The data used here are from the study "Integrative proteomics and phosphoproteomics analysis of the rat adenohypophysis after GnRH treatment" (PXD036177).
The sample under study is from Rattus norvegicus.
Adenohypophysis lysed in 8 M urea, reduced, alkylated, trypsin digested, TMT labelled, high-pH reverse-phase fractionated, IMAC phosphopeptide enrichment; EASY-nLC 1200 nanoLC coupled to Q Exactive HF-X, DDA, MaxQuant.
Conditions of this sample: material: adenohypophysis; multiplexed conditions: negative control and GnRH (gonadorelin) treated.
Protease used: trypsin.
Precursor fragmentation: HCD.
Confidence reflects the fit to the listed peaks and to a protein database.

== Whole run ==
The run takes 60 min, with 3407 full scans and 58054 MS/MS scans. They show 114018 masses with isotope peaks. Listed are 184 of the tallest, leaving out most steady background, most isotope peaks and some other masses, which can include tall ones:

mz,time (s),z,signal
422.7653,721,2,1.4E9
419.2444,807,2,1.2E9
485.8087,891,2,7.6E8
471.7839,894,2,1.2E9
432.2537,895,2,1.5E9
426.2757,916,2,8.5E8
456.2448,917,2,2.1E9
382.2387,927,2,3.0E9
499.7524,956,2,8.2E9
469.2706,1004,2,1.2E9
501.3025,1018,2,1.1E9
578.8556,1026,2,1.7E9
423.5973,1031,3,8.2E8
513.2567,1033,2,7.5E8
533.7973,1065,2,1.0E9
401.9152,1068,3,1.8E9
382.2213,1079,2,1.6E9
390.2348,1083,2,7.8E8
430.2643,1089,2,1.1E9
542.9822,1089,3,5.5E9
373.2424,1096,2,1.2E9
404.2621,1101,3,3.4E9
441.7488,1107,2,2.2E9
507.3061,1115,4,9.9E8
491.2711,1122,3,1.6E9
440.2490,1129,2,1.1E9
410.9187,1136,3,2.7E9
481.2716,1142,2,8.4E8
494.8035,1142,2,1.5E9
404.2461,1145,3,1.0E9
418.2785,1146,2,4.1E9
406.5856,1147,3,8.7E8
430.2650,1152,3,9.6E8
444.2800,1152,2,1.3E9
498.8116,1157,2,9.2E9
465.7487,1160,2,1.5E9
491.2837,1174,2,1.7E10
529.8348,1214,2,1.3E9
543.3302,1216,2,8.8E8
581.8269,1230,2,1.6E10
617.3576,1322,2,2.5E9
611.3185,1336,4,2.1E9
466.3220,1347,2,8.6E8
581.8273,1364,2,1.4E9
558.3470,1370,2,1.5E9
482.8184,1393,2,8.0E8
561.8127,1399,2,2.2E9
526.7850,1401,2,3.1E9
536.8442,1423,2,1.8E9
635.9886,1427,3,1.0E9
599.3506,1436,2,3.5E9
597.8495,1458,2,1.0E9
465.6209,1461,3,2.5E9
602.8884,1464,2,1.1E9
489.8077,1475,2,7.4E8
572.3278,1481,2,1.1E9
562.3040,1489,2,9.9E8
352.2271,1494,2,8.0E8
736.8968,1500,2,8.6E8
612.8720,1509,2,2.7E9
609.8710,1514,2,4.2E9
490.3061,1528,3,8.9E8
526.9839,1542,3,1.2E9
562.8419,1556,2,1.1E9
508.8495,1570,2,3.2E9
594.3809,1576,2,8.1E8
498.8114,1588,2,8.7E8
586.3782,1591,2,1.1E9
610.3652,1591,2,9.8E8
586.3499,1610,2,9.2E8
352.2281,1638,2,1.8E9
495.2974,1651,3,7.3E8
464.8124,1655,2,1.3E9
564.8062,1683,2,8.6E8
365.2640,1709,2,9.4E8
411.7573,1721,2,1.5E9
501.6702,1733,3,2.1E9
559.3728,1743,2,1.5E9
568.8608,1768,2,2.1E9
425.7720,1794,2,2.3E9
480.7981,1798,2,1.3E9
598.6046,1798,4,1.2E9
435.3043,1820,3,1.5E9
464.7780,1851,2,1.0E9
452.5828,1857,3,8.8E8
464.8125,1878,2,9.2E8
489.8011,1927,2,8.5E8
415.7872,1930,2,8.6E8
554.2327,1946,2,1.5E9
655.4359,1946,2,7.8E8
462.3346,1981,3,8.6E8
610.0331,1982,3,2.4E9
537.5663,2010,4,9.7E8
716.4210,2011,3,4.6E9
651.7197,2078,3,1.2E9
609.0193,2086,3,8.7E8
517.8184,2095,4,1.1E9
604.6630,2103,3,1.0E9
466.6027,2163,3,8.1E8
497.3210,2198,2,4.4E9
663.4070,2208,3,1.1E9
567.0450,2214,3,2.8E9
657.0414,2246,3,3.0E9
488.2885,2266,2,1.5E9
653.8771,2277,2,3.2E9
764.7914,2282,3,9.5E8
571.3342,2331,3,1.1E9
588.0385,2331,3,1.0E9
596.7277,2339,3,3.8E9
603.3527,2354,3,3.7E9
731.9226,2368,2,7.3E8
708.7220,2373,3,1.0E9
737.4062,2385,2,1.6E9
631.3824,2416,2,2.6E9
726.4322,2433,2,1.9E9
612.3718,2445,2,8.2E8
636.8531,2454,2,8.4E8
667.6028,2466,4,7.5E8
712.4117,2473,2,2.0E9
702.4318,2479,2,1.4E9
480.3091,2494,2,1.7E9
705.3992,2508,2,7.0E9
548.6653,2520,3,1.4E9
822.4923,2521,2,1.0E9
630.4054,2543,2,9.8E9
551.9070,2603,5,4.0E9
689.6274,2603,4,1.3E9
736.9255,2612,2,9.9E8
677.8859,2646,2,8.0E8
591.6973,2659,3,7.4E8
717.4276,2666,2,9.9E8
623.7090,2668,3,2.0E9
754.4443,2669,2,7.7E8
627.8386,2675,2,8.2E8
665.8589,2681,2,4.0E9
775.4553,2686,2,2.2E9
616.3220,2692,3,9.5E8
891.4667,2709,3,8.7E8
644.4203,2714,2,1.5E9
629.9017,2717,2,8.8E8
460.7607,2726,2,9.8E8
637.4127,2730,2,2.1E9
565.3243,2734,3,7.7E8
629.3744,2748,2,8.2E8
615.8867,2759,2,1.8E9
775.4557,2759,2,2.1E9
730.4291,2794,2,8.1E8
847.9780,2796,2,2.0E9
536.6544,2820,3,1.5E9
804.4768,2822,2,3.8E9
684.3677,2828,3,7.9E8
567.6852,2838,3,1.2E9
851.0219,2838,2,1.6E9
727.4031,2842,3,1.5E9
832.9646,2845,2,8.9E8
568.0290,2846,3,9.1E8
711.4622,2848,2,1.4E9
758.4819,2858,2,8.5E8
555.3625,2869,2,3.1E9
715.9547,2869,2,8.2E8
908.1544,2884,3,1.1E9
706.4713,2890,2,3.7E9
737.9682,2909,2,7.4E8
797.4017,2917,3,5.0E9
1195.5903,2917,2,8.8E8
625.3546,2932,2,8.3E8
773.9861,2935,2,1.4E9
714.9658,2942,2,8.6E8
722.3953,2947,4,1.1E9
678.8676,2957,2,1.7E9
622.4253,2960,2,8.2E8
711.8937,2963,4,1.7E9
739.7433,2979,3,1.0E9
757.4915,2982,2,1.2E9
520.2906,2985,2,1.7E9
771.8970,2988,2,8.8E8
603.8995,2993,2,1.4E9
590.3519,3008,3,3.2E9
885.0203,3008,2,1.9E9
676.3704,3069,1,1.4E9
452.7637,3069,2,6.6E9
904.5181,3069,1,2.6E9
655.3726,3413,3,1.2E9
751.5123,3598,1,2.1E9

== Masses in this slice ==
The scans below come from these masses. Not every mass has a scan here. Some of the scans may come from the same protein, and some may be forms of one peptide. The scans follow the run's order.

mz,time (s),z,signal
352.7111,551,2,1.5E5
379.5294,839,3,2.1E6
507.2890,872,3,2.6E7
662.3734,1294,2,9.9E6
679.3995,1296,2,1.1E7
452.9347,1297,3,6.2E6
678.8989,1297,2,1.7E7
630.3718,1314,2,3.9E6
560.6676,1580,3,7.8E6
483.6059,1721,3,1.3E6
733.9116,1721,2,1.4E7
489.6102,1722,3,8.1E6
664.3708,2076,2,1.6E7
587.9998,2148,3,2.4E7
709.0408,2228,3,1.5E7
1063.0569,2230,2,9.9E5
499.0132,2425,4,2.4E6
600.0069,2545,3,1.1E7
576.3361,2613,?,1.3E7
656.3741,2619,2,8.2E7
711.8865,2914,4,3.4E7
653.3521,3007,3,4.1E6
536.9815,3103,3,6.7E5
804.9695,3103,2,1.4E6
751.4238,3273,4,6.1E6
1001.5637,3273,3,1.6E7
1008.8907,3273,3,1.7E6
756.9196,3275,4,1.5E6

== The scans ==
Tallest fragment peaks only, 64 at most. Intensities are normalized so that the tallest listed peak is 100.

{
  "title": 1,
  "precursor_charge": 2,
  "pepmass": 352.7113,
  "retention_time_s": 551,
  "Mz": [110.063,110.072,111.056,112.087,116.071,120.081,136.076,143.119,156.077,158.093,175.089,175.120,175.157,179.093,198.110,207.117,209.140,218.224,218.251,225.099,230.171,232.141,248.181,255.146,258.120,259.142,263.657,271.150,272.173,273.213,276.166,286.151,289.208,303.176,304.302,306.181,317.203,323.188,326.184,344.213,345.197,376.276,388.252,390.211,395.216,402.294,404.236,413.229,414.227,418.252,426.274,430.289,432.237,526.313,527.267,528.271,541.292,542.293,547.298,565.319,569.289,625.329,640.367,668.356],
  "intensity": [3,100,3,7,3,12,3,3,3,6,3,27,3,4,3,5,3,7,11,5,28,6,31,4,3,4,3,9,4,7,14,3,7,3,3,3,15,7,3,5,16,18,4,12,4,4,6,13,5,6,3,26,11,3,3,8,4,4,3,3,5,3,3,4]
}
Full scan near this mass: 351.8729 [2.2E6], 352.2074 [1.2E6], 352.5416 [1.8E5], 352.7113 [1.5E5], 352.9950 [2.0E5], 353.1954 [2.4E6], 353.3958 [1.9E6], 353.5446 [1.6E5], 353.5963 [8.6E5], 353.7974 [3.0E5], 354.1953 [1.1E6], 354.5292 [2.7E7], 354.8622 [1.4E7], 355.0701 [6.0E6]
Proposed sequence: unidentified

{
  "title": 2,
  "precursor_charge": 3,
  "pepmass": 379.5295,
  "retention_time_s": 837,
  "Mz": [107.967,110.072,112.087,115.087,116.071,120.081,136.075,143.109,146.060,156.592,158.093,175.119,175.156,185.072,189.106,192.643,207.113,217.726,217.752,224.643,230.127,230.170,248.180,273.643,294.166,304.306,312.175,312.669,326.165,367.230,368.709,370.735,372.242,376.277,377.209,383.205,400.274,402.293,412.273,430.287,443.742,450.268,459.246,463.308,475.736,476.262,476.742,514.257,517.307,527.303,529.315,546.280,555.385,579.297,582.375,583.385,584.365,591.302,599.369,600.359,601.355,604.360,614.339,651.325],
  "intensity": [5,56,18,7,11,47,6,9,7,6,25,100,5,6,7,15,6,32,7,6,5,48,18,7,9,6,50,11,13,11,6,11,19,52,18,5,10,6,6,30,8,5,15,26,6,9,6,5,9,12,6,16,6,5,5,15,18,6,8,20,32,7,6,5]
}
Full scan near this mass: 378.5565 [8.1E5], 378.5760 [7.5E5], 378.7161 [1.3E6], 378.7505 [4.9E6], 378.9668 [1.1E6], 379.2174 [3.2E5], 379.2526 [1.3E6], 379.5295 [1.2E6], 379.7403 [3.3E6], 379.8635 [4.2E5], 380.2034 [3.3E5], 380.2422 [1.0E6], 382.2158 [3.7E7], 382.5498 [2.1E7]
Proposed sequence: (tmt)-M(ox)VDSFHR (confidence 99%)
Protein: PTPRF interacting protein alpha 1 (Ppfia1, A0A0G2K3L9) (or a close relative)
Peak identities: 110.072 [imm H]; 112.087 [imm R-NH3]; 120.081 [imm F]; 156.592 [y2++]; 158.093 [y1-NH3]; 175.119 [y1]; 230.127 [y3++]; 230.170 [whole tag]; 273.643 [y4++]; 294.166 [y2-H2O]; 312.175 [y2]; 377.209 [b1]; 412.273 [b2-CH4SO]; 459.246 [y3]; 527.303 [b3-CH4SO]; 546.280 [y4]; 591.302 [b3]; 614.339 [b4-CH4SO]

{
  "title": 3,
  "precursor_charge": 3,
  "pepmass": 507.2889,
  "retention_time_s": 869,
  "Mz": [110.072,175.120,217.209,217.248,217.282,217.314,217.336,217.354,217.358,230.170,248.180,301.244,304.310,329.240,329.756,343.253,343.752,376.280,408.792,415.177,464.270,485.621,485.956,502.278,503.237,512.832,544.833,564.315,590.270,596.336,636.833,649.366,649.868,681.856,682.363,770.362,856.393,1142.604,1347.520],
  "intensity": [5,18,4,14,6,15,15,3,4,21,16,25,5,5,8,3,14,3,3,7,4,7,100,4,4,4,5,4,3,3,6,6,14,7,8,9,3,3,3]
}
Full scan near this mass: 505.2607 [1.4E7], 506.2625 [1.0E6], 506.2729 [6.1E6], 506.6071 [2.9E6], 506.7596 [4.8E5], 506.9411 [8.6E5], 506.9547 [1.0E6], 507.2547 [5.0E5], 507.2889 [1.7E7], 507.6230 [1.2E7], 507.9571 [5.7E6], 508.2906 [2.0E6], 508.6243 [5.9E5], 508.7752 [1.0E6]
Proposed sequence: (tmt)-VK(tmt)PM(ox)SAPC(cam)R (confidence 99%)
Protein: Microtubule-associated protein 4 (Map4, Q5M7W5)
Peak identities: 175.120 [y1]; 230.170 [whole tag]; 301.244 [a1]; 329.240 [b1]; 343.752 [b2++]; 415.177 [y3-NH3]; 485.956 [parent-CH4SO+++]; 503.237 [y4]; 544.833 [b6++]; 590.270 [y5]; 770.362 [y7-CH4SO]

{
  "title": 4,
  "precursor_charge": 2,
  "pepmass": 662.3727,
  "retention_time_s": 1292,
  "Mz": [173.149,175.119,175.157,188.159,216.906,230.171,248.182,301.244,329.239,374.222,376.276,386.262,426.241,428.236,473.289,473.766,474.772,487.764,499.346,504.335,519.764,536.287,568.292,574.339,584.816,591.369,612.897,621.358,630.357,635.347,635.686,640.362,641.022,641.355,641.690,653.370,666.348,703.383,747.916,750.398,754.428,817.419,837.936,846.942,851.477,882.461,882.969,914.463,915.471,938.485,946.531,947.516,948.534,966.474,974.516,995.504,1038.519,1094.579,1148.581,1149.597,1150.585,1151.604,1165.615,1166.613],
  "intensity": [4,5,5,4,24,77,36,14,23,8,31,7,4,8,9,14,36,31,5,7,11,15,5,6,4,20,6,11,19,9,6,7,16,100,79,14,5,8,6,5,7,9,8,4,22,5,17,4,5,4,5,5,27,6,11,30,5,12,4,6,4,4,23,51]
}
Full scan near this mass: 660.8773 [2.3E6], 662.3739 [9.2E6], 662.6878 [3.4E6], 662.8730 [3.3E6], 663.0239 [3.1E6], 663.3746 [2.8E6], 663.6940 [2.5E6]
Proposed sequence: (tmt)-VGSTENMK(tmt) (confidence 99%)
Protein: Microtubule-associated protein 4 (Map4, Q5M7W5)
Peak identities: 230.171 [whole tag]; 301.244 [a1]; 329.239 [b1]; 376.276 [y1]; 386.262 [b2]; 473.289 [b3]; 574.339 [b4]; 621.358 [y3]; 653.370 [parent-H2O++]; 703.383 [b5]; 750.398 [y4]; 817.419 [b6]; 938.485 [y6]; 995.504 [y7]

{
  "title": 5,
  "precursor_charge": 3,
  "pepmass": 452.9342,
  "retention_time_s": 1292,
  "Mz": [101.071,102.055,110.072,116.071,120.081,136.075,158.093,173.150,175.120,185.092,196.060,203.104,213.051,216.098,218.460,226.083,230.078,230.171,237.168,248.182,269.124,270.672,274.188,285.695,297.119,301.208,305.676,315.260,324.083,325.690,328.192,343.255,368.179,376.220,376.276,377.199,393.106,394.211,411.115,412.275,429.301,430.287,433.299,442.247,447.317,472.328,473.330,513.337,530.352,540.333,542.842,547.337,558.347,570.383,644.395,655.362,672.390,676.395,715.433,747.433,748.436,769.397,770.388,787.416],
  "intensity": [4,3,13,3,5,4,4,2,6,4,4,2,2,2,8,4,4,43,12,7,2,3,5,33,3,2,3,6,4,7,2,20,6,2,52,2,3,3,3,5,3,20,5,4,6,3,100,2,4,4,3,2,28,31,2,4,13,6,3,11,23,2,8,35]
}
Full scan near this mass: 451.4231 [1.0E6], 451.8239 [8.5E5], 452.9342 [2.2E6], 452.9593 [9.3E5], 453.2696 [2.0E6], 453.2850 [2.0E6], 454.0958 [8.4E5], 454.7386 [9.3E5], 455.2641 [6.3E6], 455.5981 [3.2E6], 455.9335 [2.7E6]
Proposed sequence: (tmt)-LSQNDPPK(tmt) (confidence 99%)
Protein: THUMP domain containing 1 (AABR07005588.1, A0ABK0LET2)
Peak identities: 101.071 [imm Q]; 216.098 [int SQ]; 230.078 [int ND]; 230.171 [whole tag]; 237.168 [y2++]; 285.695 [y3++]; 315.260 [a1]; 343.255 [b1]; 376.276 [y1]; 412.275 [b2-H2O]; 430.287 [b2]; 473.330 [y2]; 530.352 [a3]; 540.333 [b3-H2O]; 558.347 [b3]; 570.383 [y3]; 644.395 [a4]; 655.362 [b4-NH3]; 672.390 [b4]; 770.388 [b5-NH3]; 787.416 [b5]

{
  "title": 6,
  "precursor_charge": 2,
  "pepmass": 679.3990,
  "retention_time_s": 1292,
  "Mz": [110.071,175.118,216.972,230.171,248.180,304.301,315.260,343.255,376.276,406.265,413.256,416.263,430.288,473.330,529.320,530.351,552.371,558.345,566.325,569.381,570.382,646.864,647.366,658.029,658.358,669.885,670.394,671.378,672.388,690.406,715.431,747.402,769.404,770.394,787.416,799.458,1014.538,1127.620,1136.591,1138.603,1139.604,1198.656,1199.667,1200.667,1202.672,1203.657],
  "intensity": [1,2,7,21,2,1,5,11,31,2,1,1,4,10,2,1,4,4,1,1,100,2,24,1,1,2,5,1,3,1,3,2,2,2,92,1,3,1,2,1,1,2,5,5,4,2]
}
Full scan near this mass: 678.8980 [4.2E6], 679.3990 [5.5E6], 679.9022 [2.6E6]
Proposed sequence: (tmt)-LSQNDPPK(tmt) with an M+1 precursor (confidence 99%)
Protein: THUMP domain containing 1 (AABR07005588.1, A0ABK0LET2)
Peak identities: 230.171 [whole tag]; 315.260 [a1]; 343.255 [b1]; 376.276 [y1]; 430.288 [b2]; 473.330 [y2]; 530.351 [a3]; 552.371 [y3-H2O]; 558.345 [b3]; 570.382 [y3]; 672.388 [b4]; 769.404 [b5-H2O]; 770.394 [b5-NH3]; 787.416 [b5]; 799.458 [y5]; 1014.538 [y7]

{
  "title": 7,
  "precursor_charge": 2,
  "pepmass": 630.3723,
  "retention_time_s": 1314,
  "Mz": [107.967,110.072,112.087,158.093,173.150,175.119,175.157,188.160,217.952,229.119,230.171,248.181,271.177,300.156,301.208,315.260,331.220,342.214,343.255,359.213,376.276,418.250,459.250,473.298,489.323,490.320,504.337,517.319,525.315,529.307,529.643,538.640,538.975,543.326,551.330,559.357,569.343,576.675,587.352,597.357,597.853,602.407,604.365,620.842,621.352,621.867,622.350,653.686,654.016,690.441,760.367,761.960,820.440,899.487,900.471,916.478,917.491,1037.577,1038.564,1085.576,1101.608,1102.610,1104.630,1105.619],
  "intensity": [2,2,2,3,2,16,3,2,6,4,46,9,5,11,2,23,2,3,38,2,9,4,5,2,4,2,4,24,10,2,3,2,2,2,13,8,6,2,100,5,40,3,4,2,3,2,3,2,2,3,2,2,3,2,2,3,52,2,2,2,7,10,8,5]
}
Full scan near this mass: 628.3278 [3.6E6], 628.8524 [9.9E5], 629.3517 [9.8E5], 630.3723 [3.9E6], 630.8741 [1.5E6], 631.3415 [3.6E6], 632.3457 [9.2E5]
Proposed sequence: (tmt)-IPSENNK(tmt) (confidence 70%)
Protein: Vesicle-associated membrane protein 7 (Vamp7, Q9JHW5), if the peptide is right
Peak identities: 230.171 [whole tag]; 315.260 [a1]; 343.255 [b1]; 376.276 [y1]; 459.250 [y6++]; 473.298 [y2-NH3]; 490.320 [y2]; 604.365 [y3]; 820.440 [y5]; 899.487 [y6-H2O]; 900.471 [y6-NH3]; 917.491 [y6]

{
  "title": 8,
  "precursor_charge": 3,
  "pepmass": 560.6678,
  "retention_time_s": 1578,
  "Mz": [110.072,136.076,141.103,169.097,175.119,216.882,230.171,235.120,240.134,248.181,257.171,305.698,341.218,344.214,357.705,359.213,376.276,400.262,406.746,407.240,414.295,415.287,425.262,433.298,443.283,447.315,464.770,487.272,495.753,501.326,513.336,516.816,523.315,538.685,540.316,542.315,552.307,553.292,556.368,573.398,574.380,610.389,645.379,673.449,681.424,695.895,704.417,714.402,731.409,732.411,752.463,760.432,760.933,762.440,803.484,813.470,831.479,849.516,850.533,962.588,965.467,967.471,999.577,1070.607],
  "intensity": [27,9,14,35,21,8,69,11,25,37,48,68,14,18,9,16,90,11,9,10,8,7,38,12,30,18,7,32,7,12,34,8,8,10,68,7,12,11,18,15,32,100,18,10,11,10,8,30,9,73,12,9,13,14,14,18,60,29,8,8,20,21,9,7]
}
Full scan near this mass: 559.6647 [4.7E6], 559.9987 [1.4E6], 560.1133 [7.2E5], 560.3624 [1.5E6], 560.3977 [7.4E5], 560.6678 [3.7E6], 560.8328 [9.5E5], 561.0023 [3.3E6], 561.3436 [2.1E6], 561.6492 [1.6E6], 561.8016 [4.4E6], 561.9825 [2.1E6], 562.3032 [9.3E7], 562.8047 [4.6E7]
Proposed sequence: (tmt)-SLASGSVPAAPHK(tmt) (confidence 99%)
Protein: Microtubule-associated protein 4 (Map4, Q5M7W5)
Peak identities: 110.072 [imm H]; 141.103 [int PA-CO]; 169.097 [int PA]; 230.171 [whole tag]; 235.120 [int PH]; 240.134 [int PAA]; 257.171 [y2++]; 305.698 [y3++]; 341.218 [y4++]; 376.276 [y1]; 425.262 [y6++]; 501.326 [b3]; 513.336 [y2]; 610.389 [y3]; 645.379 [b5]; 681.424 [y4]; 704.417 [a6]; 714.402 [b6-H2O]; 732.411 [b6]; 752.463 [y5]; 803.484 [a7]; 813.470 [b7-H2O]; 831.479 [b7]; 849.516 [y6]; 999.577 [b9]; 1070.607 [b10]

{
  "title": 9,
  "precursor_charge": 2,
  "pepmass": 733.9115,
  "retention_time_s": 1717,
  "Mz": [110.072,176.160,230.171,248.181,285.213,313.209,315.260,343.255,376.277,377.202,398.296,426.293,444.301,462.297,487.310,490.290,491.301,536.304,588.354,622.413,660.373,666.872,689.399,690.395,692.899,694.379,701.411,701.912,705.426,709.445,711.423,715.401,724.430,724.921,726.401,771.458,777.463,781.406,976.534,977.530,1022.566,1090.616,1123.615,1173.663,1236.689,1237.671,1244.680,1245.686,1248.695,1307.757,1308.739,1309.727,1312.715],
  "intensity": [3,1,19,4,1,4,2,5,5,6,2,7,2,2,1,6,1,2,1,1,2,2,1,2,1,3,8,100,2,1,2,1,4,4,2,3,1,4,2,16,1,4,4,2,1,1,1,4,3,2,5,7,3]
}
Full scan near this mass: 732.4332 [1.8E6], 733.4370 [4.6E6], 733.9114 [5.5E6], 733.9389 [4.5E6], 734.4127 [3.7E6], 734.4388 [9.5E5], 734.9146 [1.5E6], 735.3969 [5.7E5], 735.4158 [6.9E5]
Proposed sequence: (tmt)-M(ox)LPVSGTC(cam)K(tmt) (confidence 99%)
Protein: THUMP domain containing 1 (AABR07005588.1, A0ABK0LET2)
Peak identities: 230.171 [whole tag]; 376.277 [y1]; 377.202 [b1]; 426.293 [b2-CH4SO]; 462.297 [a2]; 490.290 [b2]; 536.304 [y2]; 622.413 [b4-CH4SO]; 694.379 [y4]; 701.912 [parent-CH4SO++]; 709.445 [b5-CH4SO]; 781.406 [y5]; 977.530 [y7]; 1090.616 [y8]
Likely also present: (tmt)-LTGSTSSLNK(tmt) (2+), giving 444.301 [b2]; 588.354 [b4]; 689.399 [b5]; 777.463 [y5]; 1022.566 [y8]; 1123.615 [y9]

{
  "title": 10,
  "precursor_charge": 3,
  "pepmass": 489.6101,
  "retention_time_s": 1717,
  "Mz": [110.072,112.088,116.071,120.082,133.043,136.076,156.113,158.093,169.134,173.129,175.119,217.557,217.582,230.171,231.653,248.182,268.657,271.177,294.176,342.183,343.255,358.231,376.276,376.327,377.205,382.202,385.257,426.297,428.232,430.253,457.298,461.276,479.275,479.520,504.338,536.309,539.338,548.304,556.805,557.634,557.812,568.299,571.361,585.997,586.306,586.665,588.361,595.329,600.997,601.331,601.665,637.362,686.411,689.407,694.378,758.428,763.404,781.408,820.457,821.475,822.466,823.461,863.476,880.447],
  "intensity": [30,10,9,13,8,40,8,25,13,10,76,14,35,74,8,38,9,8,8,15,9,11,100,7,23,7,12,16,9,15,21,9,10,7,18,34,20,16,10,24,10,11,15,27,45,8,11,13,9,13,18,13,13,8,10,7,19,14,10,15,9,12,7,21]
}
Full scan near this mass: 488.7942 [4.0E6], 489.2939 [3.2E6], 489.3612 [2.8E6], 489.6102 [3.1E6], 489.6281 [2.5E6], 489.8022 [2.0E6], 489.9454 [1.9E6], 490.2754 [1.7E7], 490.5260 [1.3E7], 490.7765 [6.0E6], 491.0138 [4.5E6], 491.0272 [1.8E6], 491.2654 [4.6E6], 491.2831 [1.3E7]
The same neutral mass as scan 9, at another charge and at about the same time. Recurring here: scan 9's b1, y1, y2, y4 and y5.
Proposed sequence: (tmt)-M(ox)LPVSGTC(cam)K(tmt) (confidence 99%)
Protein: THUMP domain containing 1 (AABR07005588.1, A0ABK0LET2)
Peak identities: 133.043 [imm C(cam)]; 230.171 [whole tag]; 268.657 [y2++]; 376.276 [y1]; 377.205 [b1]; 382.202 [y5-H2O++]; 536.309 [y2]; 637.362 [y3]; 686.411 [b4]; 694.378 [y4]; 763.404 [y5-H2O]; 781.408 [y5]

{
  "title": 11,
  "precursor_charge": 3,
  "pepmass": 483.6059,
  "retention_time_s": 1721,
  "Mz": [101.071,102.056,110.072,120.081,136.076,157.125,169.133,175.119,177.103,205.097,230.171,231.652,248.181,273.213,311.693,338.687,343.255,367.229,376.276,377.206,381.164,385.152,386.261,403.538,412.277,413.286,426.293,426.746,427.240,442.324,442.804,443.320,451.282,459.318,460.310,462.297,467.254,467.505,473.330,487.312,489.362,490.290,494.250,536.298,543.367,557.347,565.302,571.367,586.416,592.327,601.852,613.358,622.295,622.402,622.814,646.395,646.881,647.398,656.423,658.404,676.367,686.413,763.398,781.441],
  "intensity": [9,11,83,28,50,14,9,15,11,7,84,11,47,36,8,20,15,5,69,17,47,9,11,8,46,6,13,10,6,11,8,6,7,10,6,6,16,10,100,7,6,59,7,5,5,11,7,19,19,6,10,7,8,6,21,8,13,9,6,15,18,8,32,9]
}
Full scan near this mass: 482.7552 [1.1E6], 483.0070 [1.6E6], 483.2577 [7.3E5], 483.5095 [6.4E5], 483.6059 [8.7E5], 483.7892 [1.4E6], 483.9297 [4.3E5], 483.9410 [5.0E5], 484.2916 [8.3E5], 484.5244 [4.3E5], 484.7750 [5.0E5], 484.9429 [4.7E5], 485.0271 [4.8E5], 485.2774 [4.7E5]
Against scan 9, this peptide measures about 18.01 Da lighter. Recurring here: that scan's b1, b2 and y1. Shifted by that mass: that scan's y4 to 676.367, y5 to 763.398.
Proposed sequence: (tmt)-M(ox)LPVSGT(-h2o)C(cam)K(tmt) (confidence 85%)
Protein: THUMP domain containing 1 (AABR07005588.1, A0ABK0LET2)
Peak identities: 230.171 [whole tag]; 338.687 [y4++]; 376.276 [y1]; 377.206 [b1]; 426.293 [b2-CH4SO]; 462.297 [a2]; 490.290 [b2]; 676.367 [y4]; 686.413 [b4]; 763.398 [y5]

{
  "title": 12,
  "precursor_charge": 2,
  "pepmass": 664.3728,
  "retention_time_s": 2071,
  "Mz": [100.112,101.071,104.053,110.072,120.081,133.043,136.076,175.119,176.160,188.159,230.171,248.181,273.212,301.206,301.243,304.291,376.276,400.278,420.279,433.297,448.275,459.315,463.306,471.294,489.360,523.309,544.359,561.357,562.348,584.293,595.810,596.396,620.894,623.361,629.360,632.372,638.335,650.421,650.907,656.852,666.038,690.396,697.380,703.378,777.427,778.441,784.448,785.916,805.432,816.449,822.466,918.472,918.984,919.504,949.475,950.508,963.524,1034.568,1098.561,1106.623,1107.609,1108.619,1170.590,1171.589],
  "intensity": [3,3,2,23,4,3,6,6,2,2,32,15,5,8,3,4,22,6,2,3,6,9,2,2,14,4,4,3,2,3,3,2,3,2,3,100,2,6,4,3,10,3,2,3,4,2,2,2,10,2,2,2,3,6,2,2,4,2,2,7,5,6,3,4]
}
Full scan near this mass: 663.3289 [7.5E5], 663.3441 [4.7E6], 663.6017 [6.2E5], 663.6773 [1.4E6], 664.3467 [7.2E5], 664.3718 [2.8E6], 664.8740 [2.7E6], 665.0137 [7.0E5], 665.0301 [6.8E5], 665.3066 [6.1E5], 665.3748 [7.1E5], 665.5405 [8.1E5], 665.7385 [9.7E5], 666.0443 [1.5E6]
Proposed sequence: (tmt)-AFLEDM(ox)K(tmt) (confidence 99%)
Protein: THUMP domain containing 1 (AABR07005588.1, A0ABK0LET2)
Peak identities: 104.053 [imm M]; 120.081 [imm F]; 230.171 [whole tag]; 273.212 [a1]; 301.206 [b1]; 376.276 [y1]; 420.279 [a2]; 448.275 [b2]; 523.309 [y2]; 561.357 [b3]; 632.372 [parent-CH4SO++]; 638.335 [y3]; 690.396 [b4]; 703.378 [y4-CH4SO]; 777.427 [a5]; 805.432 [b5]

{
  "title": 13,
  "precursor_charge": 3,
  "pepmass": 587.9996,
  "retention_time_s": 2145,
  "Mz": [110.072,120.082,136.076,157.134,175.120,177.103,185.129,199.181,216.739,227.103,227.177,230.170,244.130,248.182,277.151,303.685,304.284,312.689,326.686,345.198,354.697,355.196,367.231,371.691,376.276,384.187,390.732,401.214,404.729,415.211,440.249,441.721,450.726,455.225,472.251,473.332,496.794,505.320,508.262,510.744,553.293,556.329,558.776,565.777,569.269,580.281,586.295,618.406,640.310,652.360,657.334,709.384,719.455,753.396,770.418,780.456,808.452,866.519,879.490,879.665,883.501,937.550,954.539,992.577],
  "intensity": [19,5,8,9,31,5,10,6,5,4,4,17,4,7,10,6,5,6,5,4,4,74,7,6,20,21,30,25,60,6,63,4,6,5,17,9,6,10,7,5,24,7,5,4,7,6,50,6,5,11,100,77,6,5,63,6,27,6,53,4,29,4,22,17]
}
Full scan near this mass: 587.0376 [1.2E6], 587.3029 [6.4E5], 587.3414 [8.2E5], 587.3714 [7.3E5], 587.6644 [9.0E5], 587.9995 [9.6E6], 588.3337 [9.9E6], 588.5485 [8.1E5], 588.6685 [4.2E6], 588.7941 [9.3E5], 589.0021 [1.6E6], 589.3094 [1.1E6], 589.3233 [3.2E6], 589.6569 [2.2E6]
Proposed sequence: (tmt)-HADVGVALLANAPER (confidence 99%)
Protein: Endoplasmic reticulum transmembrane helix translocase (Atp13a1, A6KAB6)
Peak identities: 110.072 [imm H]; 157.134 [int AL-CO]; 175.120 [y1]; 185.129 [int AL]; 199.181 [int LL-CO]; 227.103 [int PE]; 227.177 [int LL]; 230.170 [whole tag]; 277.151 [b3++]; 326.686 [b4++]; 355.196 [b5++]; 367.231 [b1]; 384.187 [y3-NH3]; 401.214 [y3]; 404.729 [b6++]; 440.249 [b7++]; 455.225 [y4-NH3]; 472.251 [y4]; 496.794 [b8++]; 553.293 [b3]; 569.269 [y5-NH3]; 586.295 [y5]; 640.310 [y6-NH3]; 652.360 [b4]; 657.334 [y6]; 709.384 [b5]; 753.396 [y7-NH3]; 770.418 [y7]; 780.456 [a6]; 808.452 [b6]; 879.490 [b7]; 883.501 [y8]; 954.539 [y9]; 992.577 [b8]

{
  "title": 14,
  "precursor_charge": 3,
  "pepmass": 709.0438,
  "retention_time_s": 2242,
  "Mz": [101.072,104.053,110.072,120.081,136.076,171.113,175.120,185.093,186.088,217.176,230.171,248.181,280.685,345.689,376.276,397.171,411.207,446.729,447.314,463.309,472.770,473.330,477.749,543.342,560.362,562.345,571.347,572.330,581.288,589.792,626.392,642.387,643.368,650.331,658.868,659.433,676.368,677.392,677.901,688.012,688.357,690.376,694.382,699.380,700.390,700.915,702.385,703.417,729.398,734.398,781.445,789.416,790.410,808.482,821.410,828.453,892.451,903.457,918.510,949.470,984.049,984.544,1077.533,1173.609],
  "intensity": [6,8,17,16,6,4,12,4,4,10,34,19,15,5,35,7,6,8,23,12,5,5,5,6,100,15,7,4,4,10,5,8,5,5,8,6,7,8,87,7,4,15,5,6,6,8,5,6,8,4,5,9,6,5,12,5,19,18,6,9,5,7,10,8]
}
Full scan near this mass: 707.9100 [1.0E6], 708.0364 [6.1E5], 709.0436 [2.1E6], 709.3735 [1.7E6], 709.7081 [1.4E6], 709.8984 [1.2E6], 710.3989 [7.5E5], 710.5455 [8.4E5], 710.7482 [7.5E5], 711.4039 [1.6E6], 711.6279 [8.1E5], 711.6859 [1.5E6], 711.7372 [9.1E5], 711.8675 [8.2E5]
Proposed sequence: (tmt)-ALEM(ox)MAGQTTDAVPSK(tmt) with an M+1 precursor (confidence 99%)
Protein: Microtubule-associated protein 4 (Map4, Q5M7W5)
Peak identities: 101.072 [imm Q]; 104.053 [imm M]; 230.171 [whole tag]; 280.685 [y3++]; 376.276 [y1]; 463.309 [y2]; 543.342 [b3]; 560.362 [y3]; 659.433 [y4]; 690.376 [b4]; 821.410 [b5]; 828.453 [b6-CH4SO]; 892.451 [b6]; 903.457 [y15-H2O++]; 949.470 [b7]; 1077.533 [b8]

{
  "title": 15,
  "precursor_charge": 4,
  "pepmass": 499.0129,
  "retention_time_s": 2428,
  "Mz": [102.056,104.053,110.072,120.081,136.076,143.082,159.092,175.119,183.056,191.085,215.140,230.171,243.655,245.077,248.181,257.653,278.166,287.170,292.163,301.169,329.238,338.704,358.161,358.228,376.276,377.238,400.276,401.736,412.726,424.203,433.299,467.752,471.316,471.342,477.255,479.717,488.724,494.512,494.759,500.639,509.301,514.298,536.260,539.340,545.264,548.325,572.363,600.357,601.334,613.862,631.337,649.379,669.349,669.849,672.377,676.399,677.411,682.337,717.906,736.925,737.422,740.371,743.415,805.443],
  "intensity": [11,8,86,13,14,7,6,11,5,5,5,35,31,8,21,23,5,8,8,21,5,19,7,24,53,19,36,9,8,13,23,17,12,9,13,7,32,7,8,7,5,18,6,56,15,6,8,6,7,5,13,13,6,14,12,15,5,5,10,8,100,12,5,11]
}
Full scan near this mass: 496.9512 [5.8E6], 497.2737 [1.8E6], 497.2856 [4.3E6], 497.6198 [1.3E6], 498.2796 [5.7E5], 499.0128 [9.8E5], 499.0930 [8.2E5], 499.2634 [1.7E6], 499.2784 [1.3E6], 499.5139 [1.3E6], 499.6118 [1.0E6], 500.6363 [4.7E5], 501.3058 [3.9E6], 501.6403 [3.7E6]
Proposed sequence: (tmt)-FHSMDELVEHYK(tmt) (confidence 99%)
Protein: Cytoplasmic protein (Nck2, A6INR5)
Peak identities: 102.056 [imm E]; 104.053 [imm M]; 110.072 [imm H]; 120.081 [imm F]; 136.076 [imm Y]; 230.171 [whole tag]; 245.077 [int DE]; 257.653 [b2++]; 292.163 [b3-H2O++]; 301.169 [b3++]; 338.704 [y3++]; 358.161 [int DEL]; 376.276 [y1]; 377.238 [b1]; 424.203 [b5++]; 479.717 [b6-H2O++]; 488.724 [b6++]; 494.512 [parent-H2O++++]; 494.759 [parent-NH3++++]; 509.301 [y6++]; 514.298 [b2]; 536.260 [b7-H2O++]; 539.340 [y2]; 545.264 [b7++]; 601.334 [b3]; 631.337 [y8++]; 676.399 [y3]; 740.371 [y10++]; 805.443 [y4]

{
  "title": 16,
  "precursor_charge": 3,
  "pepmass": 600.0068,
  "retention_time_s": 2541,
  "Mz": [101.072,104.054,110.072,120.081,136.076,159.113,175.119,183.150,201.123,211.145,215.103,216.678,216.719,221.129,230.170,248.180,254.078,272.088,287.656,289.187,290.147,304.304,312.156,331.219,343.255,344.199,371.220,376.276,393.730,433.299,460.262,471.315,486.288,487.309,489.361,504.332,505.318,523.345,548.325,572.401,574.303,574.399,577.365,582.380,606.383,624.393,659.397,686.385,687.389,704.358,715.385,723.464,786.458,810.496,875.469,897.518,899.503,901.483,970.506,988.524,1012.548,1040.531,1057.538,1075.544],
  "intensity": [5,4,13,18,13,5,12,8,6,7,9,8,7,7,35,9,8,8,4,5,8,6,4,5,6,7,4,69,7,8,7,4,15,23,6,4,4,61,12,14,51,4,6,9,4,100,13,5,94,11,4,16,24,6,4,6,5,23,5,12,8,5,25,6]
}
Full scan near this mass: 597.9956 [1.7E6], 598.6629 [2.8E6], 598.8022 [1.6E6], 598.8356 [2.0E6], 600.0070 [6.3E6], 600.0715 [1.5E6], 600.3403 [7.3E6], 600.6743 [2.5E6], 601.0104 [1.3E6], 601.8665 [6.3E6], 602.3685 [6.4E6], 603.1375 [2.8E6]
Proposed sequence: (tmt)-TENLVDSSVTFK(tmt) (confidence 99%)
Protein: Vesicle-associated membrane protein 7 (Vamp7, Q9JHW5)
Peak identities: 120.081 [imm F]; 201.123 [int VT]; 215.103 [int VD]; 230.170 [whole tag]; 331.219 [b1]; 376.276 [y1]; 460.262 [b2]; 523.345 [y2]; 574.303 [b3]; 606.383 [y3-H2O]; 624.393 [y3]; 659.397 [a4]; 687.389 [b4]; 723.464 [y4]; 786.458 [b5]; 810.496 [y5]; 897.518 [y6]; 899.503 [parent++]; 901.483 [b6]; 970.506 [b7-H2O]; 988.524 [b7]; 1012.548 [y7]; 1057.538 [b8-H2O]; 1075.544 [b8]

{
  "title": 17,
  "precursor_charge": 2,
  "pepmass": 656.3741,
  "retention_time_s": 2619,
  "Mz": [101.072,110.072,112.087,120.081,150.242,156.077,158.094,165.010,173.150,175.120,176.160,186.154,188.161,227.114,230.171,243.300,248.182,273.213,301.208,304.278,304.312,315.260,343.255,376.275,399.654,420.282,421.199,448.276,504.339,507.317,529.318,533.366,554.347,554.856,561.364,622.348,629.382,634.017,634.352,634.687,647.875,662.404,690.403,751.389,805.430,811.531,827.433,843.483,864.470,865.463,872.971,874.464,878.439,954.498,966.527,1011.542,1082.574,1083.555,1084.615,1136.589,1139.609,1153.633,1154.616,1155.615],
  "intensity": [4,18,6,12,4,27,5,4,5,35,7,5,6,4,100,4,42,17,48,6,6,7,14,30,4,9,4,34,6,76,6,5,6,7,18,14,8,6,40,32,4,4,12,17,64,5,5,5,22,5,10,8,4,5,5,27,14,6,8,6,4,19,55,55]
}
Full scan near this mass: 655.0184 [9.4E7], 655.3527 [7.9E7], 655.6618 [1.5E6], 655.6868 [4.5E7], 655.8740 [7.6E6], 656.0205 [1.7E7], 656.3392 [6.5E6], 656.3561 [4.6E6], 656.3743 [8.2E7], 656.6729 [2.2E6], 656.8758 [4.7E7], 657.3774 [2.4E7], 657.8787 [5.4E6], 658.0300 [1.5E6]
Relative to scan 12, the neutral mass is about 16.00 Da lighter. The peaks in common include scan 12's b1, b2, b3, b4, b5 and y1. Moved by the same mass: that scan's y2 to 507.317, y3 to 622.348.
Proposed sequence: (tmt)-AFLEDMK(tmt) (confidence 99%)
Protein: THUMP domain containing 1 (AABR07005588.1, A0ABK0LET2)
Peak identities: 120.081 [imm F]; 230.171 [whole tag]; 273.213 [a1]; 301.208 [b1]; 376.275 [y1]; 420.282 [a2]; 448.276 [b2]; 507.317 [y2]; 533.366 [a3]; 561.364 [b3]; 622.348 [y3]; 662.404 [a4]; 690.403 [b4]; 751.389 [y4]; 805.430 [b5]; 864.470 [y5]; 1011.542 [y6]

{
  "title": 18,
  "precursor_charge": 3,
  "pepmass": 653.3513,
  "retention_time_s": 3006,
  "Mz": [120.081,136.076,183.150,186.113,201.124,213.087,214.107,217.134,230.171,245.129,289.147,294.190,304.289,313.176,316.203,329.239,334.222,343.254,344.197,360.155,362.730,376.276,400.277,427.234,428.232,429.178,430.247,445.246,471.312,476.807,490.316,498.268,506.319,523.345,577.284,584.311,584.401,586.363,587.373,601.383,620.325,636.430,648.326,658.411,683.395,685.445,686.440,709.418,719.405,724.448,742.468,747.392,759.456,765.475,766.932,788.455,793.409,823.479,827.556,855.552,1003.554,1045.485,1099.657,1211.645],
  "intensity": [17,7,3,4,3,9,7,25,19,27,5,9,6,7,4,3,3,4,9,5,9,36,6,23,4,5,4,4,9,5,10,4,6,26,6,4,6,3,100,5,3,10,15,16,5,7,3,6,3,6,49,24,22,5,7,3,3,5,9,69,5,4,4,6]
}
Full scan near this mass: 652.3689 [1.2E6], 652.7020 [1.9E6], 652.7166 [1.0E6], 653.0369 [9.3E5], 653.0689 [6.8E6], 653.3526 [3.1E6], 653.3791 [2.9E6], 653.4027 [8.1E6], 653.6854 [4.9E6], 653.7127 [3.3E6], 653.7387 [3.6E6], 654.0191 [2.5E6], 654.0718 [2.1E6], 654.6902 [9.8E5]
Proposed sequence: (tmt)-AEM(ox)AVPDFSELFK(tmt) (confidence 99%)
Protein: Endoplasmic reticulum transmembrane helix translocase (Atp13a1, A6KAB6)
Peak identities: 120.081 [imm F]; 230.171 [whole tag]; 360.155 [int PDF]; 376.276 [y1]; 430.247 [b2]; 506.319 [y2-NH3]; 523.345 [y2]; 577.284 [b3]; 620.325 [a4]; 636.430 [y3]; 648.326 [b4]; 683.395 [b5-CH4SO]; 747.392 [b5]; 765.475 [y4]; 1211.645 [y8]

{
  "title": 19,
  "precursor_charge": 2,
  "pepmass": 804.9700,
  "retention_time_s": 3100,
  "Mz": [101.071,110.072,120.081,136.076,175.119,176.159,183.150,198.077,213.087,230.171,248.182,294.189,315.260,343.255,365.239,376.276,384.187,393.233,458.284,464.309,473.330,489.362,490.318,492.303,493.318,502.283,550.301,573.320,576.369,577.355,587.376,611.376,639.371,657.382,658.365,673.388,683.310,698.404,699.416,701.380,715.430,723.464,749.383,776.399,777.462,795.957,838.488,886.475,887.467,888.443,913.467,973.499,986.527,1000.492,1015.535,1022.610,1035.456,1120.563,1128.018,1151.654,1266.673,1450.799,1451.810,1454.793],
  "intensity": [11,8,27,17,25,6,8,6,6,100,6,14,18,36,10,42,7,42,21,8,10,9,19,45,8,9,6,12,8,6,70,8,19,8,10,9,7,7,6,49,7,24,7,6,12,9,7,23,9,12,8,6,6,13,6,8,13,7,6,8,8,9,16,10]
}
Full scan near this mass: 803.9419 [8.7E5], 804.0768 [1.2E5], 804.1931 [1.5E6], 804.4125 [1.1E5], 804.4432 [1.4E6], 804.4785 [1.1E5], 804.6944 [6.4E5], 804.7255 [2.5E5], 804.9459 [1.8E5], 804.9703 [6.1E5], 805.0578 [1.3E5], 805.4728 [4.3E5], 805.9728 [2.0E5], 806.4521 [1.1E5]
Proposed sequence: (tmt)-LDEALDSFLK(tmt) (confidence 99%)
Protein: Intraflagellar transport 88 (Ift88, A0A096MK92)
Peak identities: 120.081 [imm F]; 230.171 [whole tag]; 315.260 [a1]; 343.255 [b1]; 376.276 [y1]; 458.284 [b2]; 489.362 [y2]; 658.365 [b4]; 723.464 [y4]; 795.957 [parent-H2O++]; 838.488 [y5]; 886.475 [b6]; 973.499 [b7]; 1022.610 [y7]; 1120.563 [b8]; 1151.654 [y8]; 1266.673 [y9]

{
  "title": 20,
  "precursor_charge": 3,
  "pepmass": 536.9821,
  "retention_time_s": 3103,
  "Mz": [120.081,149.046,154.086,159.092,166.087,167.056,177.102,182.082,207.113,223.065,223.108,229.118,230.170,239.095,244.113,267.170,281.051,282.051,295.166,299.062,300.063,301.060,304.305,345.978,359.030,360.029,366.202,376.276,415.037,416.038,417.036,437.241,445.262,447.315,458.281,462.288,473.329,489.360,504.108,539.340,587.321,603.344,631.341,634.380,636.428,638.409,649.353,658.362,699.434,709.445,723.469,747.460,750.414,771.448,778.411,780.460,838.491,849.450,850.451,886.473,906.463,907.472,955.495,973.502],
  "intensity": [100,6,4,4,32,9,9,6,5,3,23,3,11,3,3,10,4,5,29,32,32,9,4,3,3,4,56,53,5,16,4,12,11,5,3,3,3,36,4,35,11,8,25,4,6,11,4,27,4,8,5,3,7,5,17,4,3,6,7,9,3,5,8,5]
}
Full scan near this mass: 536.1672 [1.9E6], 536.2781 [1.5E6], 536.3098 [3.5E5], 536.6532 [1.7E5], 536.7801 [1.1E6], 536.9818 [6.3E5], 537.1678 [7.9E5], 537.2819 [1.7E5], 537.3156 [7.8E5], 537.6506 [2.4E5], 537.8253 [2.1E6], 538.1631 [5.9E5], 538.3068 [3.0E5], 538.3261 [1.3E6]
Same neutral mass as scan 19, at another charge and at about the same time. The peaks in common include scan 19's b2, b4, b6, b7, y1, y2, y4 and y5.
Proposed sequence: (tmt)-LDEALDSFLK(tmt) (confidence 99%)
Protein: Intraflagellar transport 88 (Ift88, A0A096MK92)
Peak identities: 120.081 [imm F]; 230.170 [whole tag]; 376.276 [y1]; 458.281 [b2]; 489.360 [y2]; 587.321 [b3]; 636.428 [y3]; 658.362 [b4]; 723.469 [y4]; 771.448 [b5]; 838.491 [y5]; 886.473 [b6]; 955.495 [b7-H2O]; 973.502 [b7]

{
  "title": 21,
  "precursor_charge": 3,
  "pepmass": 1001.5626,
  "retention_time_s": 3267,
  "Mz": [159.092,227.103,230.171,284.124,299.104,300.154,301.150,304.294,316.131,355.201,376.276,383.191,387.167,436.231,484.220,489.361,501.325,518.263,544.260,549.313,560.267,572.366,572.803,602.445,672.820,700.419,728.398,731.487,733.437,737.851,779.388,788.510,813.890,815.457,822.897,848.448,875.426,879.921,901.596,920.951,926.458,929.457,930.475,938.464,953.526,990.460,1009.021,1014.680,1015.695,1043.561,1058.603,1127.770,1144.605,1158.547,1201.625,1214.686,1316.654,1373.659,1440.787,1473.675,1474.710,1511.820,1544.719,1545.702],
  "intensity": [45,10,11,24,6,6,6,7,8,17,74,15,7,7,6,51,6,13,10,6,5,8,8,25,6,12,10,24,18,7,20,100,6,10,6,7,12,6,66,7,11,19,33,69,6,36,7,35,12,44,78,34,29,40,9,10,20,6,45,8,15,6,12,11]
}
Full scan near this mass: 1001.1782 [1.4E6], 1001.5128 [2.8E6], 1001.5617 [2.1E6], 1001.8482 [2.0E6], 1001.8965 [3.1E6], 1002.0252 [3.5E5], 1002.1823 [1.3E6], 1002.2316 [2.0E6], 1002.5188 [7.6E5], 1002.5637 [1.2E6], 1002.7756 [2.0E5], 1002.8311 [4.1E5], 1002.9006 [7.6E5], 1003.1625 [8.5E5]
Proposed sequence: (tmt)-VATAQDDITGDGTTSNVLIIGELLK(tmt) (confidence 99%)
Protein: T-complex protein 1 subunit zeta (Cct6a, F7ELS2)
Peak identities: 230.171 [whole tag]; 300.154 [int IGE]; 301.150 [int TAQ]; 376.276 [y1]; 489.361 [y2]; 501.325 [b3]; 572.366 [b4]; 602.445 [y3]; 700.419 [b5]; 731.487 [y4]; 788.510 [y5]; 815.457 [b6]; 901.596 [y6]; 930.475 [b7]; 1014.680 [y7]; 1043.561 [b8]; 1127.770 [y8]; 1144.605 [b9]; 1201.625 [b10]; 1316.654 [b11]; 1474.710 [b13]

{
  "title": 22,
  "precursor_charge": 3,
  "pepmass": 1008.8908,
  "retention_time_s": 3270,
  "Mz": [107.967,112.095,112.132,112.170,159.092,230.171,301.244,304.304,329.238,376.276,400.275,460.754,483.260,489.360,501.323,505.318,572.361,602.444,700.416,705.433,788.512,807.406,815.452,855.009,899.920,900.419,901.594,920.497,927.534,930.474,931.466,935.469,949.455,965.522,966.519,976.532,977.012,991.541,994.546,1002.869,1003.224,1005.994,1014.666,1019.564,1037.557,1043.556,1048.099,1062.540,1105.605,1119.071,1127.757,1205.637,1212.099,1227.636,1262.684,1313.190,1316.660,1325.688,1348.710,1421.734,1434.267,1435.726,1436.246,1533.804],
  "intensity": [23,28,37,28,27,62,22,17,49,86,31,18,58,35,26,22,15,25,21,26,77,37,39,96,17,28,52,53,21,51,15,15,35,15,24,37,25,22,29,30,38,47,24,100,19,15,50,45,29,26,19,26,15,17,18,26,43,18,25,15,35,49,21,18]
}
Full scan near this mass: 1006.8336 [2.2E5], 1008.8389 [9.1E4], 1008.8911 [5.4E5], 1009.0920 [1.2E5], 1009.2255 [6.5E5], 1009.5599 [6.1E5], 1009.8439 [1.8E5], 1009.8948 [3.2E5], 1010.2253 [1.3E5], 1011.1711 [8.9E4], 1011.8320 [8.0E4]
Proposed sequence: unassigned

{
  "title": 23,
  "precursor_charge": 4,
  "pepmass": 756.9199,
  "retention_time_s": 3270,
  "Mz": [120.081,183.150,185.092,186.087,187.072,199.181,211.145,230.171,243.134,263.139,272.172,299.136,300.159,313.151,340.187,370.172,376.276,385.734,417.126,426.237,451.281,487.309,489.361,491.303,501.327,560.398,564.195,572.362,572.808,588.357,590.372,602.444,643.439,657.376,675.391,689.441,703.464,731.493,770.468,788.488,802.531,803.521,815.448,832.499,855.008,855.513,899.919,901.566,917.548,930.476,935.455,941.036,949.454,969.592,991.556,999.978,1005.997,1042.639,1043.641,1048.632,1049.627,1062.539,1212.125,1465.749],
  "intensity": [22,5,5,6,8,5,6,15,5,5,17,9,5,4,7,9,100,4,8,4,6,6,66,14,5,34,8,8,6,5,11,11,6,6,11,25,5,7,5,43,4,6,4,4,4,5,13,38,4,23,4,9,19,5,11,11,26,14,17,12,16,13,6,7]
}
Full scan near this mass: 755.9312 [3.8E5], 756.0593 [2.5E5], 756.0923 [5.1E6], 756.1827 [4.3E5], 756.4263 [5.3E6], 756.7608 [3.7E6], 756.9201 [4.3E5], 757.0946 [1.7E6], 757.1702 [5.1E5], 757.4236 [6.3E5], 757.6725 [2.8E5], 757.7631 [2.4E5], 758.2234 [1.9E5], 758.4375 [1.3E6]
Proposed sequence: (tmt)-VATAQDDITGDGTTSNVLIIGELLK(tmt), carrying a sodium ion in place of a proton (+21.982 Da) at an undetermined site (confidence 40%)
Protein: T-complex protein 1 subunit zeta (Cct6a, F7ELS2), if the peptide is right
Peak identities: 230.171 [whole tag]; 376.276 [y1]; 489.361 [y2]; 501.327 [b3]; 572.362 [b4]; 602.444 [y3]; 731.493 [y4]; 815.448 [b6]; 930.476 [b7]; 941.036 [y16++]; 991.556 [y17++]

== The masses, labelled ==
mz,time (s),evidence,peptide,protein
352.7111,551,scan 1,unknown,-
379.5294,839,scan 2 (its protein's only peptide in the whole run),(tmt)-M(ox)VDSFHR,Ppfia1 (or a close relative) (rests on one peptide)
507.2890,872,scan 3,(tmt)-VK(tmt)PM(ox)SAPC(cam)R,Map4
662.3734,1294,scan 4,(tmt)-VGSTENMK(tmt),Map4
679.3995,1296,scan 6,(tmt)-LSQNDPPK(tmt) with an M+1 precursor,THUMP domain containing 1 (A0ABK0LET2)
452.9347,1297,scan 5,(tmt)-LSQNDPPK(tmt),THUMP domain containing 1 (A0ABK0LET2)
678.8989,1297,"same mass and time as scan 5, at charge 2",(tmt)-LSQNDPPK(tmt),THUMP domain containing 1 (A0ABK0LET2)
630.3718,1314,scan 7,(tmt)-IPSENNK(tmt) (uncertain),"Vamp7, if the peptide is right"
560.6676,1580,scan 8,(tmt)-SLASGSVPAAPHK(tmt),Map4
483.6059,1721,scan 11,(tmt)-M(ox)LPVSGT(-h2o)C(cam)K(tmt),THUMP domain containing 1 (A0ABK0LET2)
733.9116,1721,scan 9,(tmt)-M(ox)LPVSGTC(cam)K(tmt),THUMP domain containing 1 (A0ABK0LET2)
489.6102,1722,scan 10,(tmt)-M(ox)LPVSGTC(cam)K(tmt),THUMP domain containing 1 (A0ABK0LET2)
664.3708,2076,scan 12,(tmt)-AFLEDM(ox)K(tmt),THUMP domain containing 1 (A0ABK0LET2)
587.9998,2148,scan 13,(tmt)-HADVGVALLANAPER,Atp13a1
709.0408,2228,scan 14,(tmt)-ALEM(ox)MAGQTTDAVPSK(tmt) with an M+1 precursor,Map4
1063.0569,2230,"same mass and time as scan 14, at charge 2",(tmt)-ALEM(ox)MAGQTTDAVPSK(tmt) with an M+1 precursor,Map4
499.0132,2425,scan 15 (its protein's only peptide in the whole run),(tmt)-FHSMDELVEHYK(tmt),Nck2 (rests on one peptide)
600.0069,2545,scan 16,(tmt)-TENLVDSSVTFK(tmt),Vamp7
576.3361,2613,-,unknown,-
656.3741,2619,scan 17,(tmt)-AFLEDMK(tmt),THUMP domain containing 1 (A0ABK0LET2)
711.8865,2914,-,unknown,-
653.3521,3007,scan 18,(tmt)-AEM(ox)AVPDFSELFK(tmt),Atp13a1
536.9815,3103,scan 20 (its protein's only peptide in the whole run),(tmt)-LDEALDSFLK(tmt),Ift88 (rests on one peptide)
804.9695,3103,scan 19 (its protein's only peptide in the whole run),(tmt)-LDEALDSFLK(tmt),Ift88 (rests on one peptide)
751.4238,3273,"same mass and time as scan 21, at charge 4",(tmt)-VATAQDDITGDGTTSNVLIIGELLK(tmt),Cct6a
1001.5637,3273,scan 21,(tmt)-VATAQDDITGDGTTSNVLIIGELLK(tmt),Cct6a
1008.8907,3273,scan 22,unknown,-
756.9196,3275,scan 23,(tmt)-VATAQDDITGDGTTSNVLIIGELLK(tmt) with a sodium ion in place of a proton (+21.982 Da); the site is not settled (only a guess),"Cct6a, if the peptide is right"

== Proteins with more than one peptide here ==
- Scans 3, 4, 8 and 14: 4 peptides of Microtubule-associated protein 4 (Map4, Q5M7W5). These scans cover residues 240-255, 714-726, 863-871 and 913-920 of its 1057 residues.
- Scans 5, 6, 9, 10, 11, 12 and 17: 3 peptides of THUMP domain containing 1 (AABR07005588.1, A0ABK0LET2). These scans cover residues 162-177 and 294-301 of its 354 residues.
- Scans 13 and 18: 2 peptides of Endoplasmic reticulum transmembrane helix translocase (Atp13a1, A6KAB6). These scans cover residues 221-233 and 868-882 of its 1197 residues.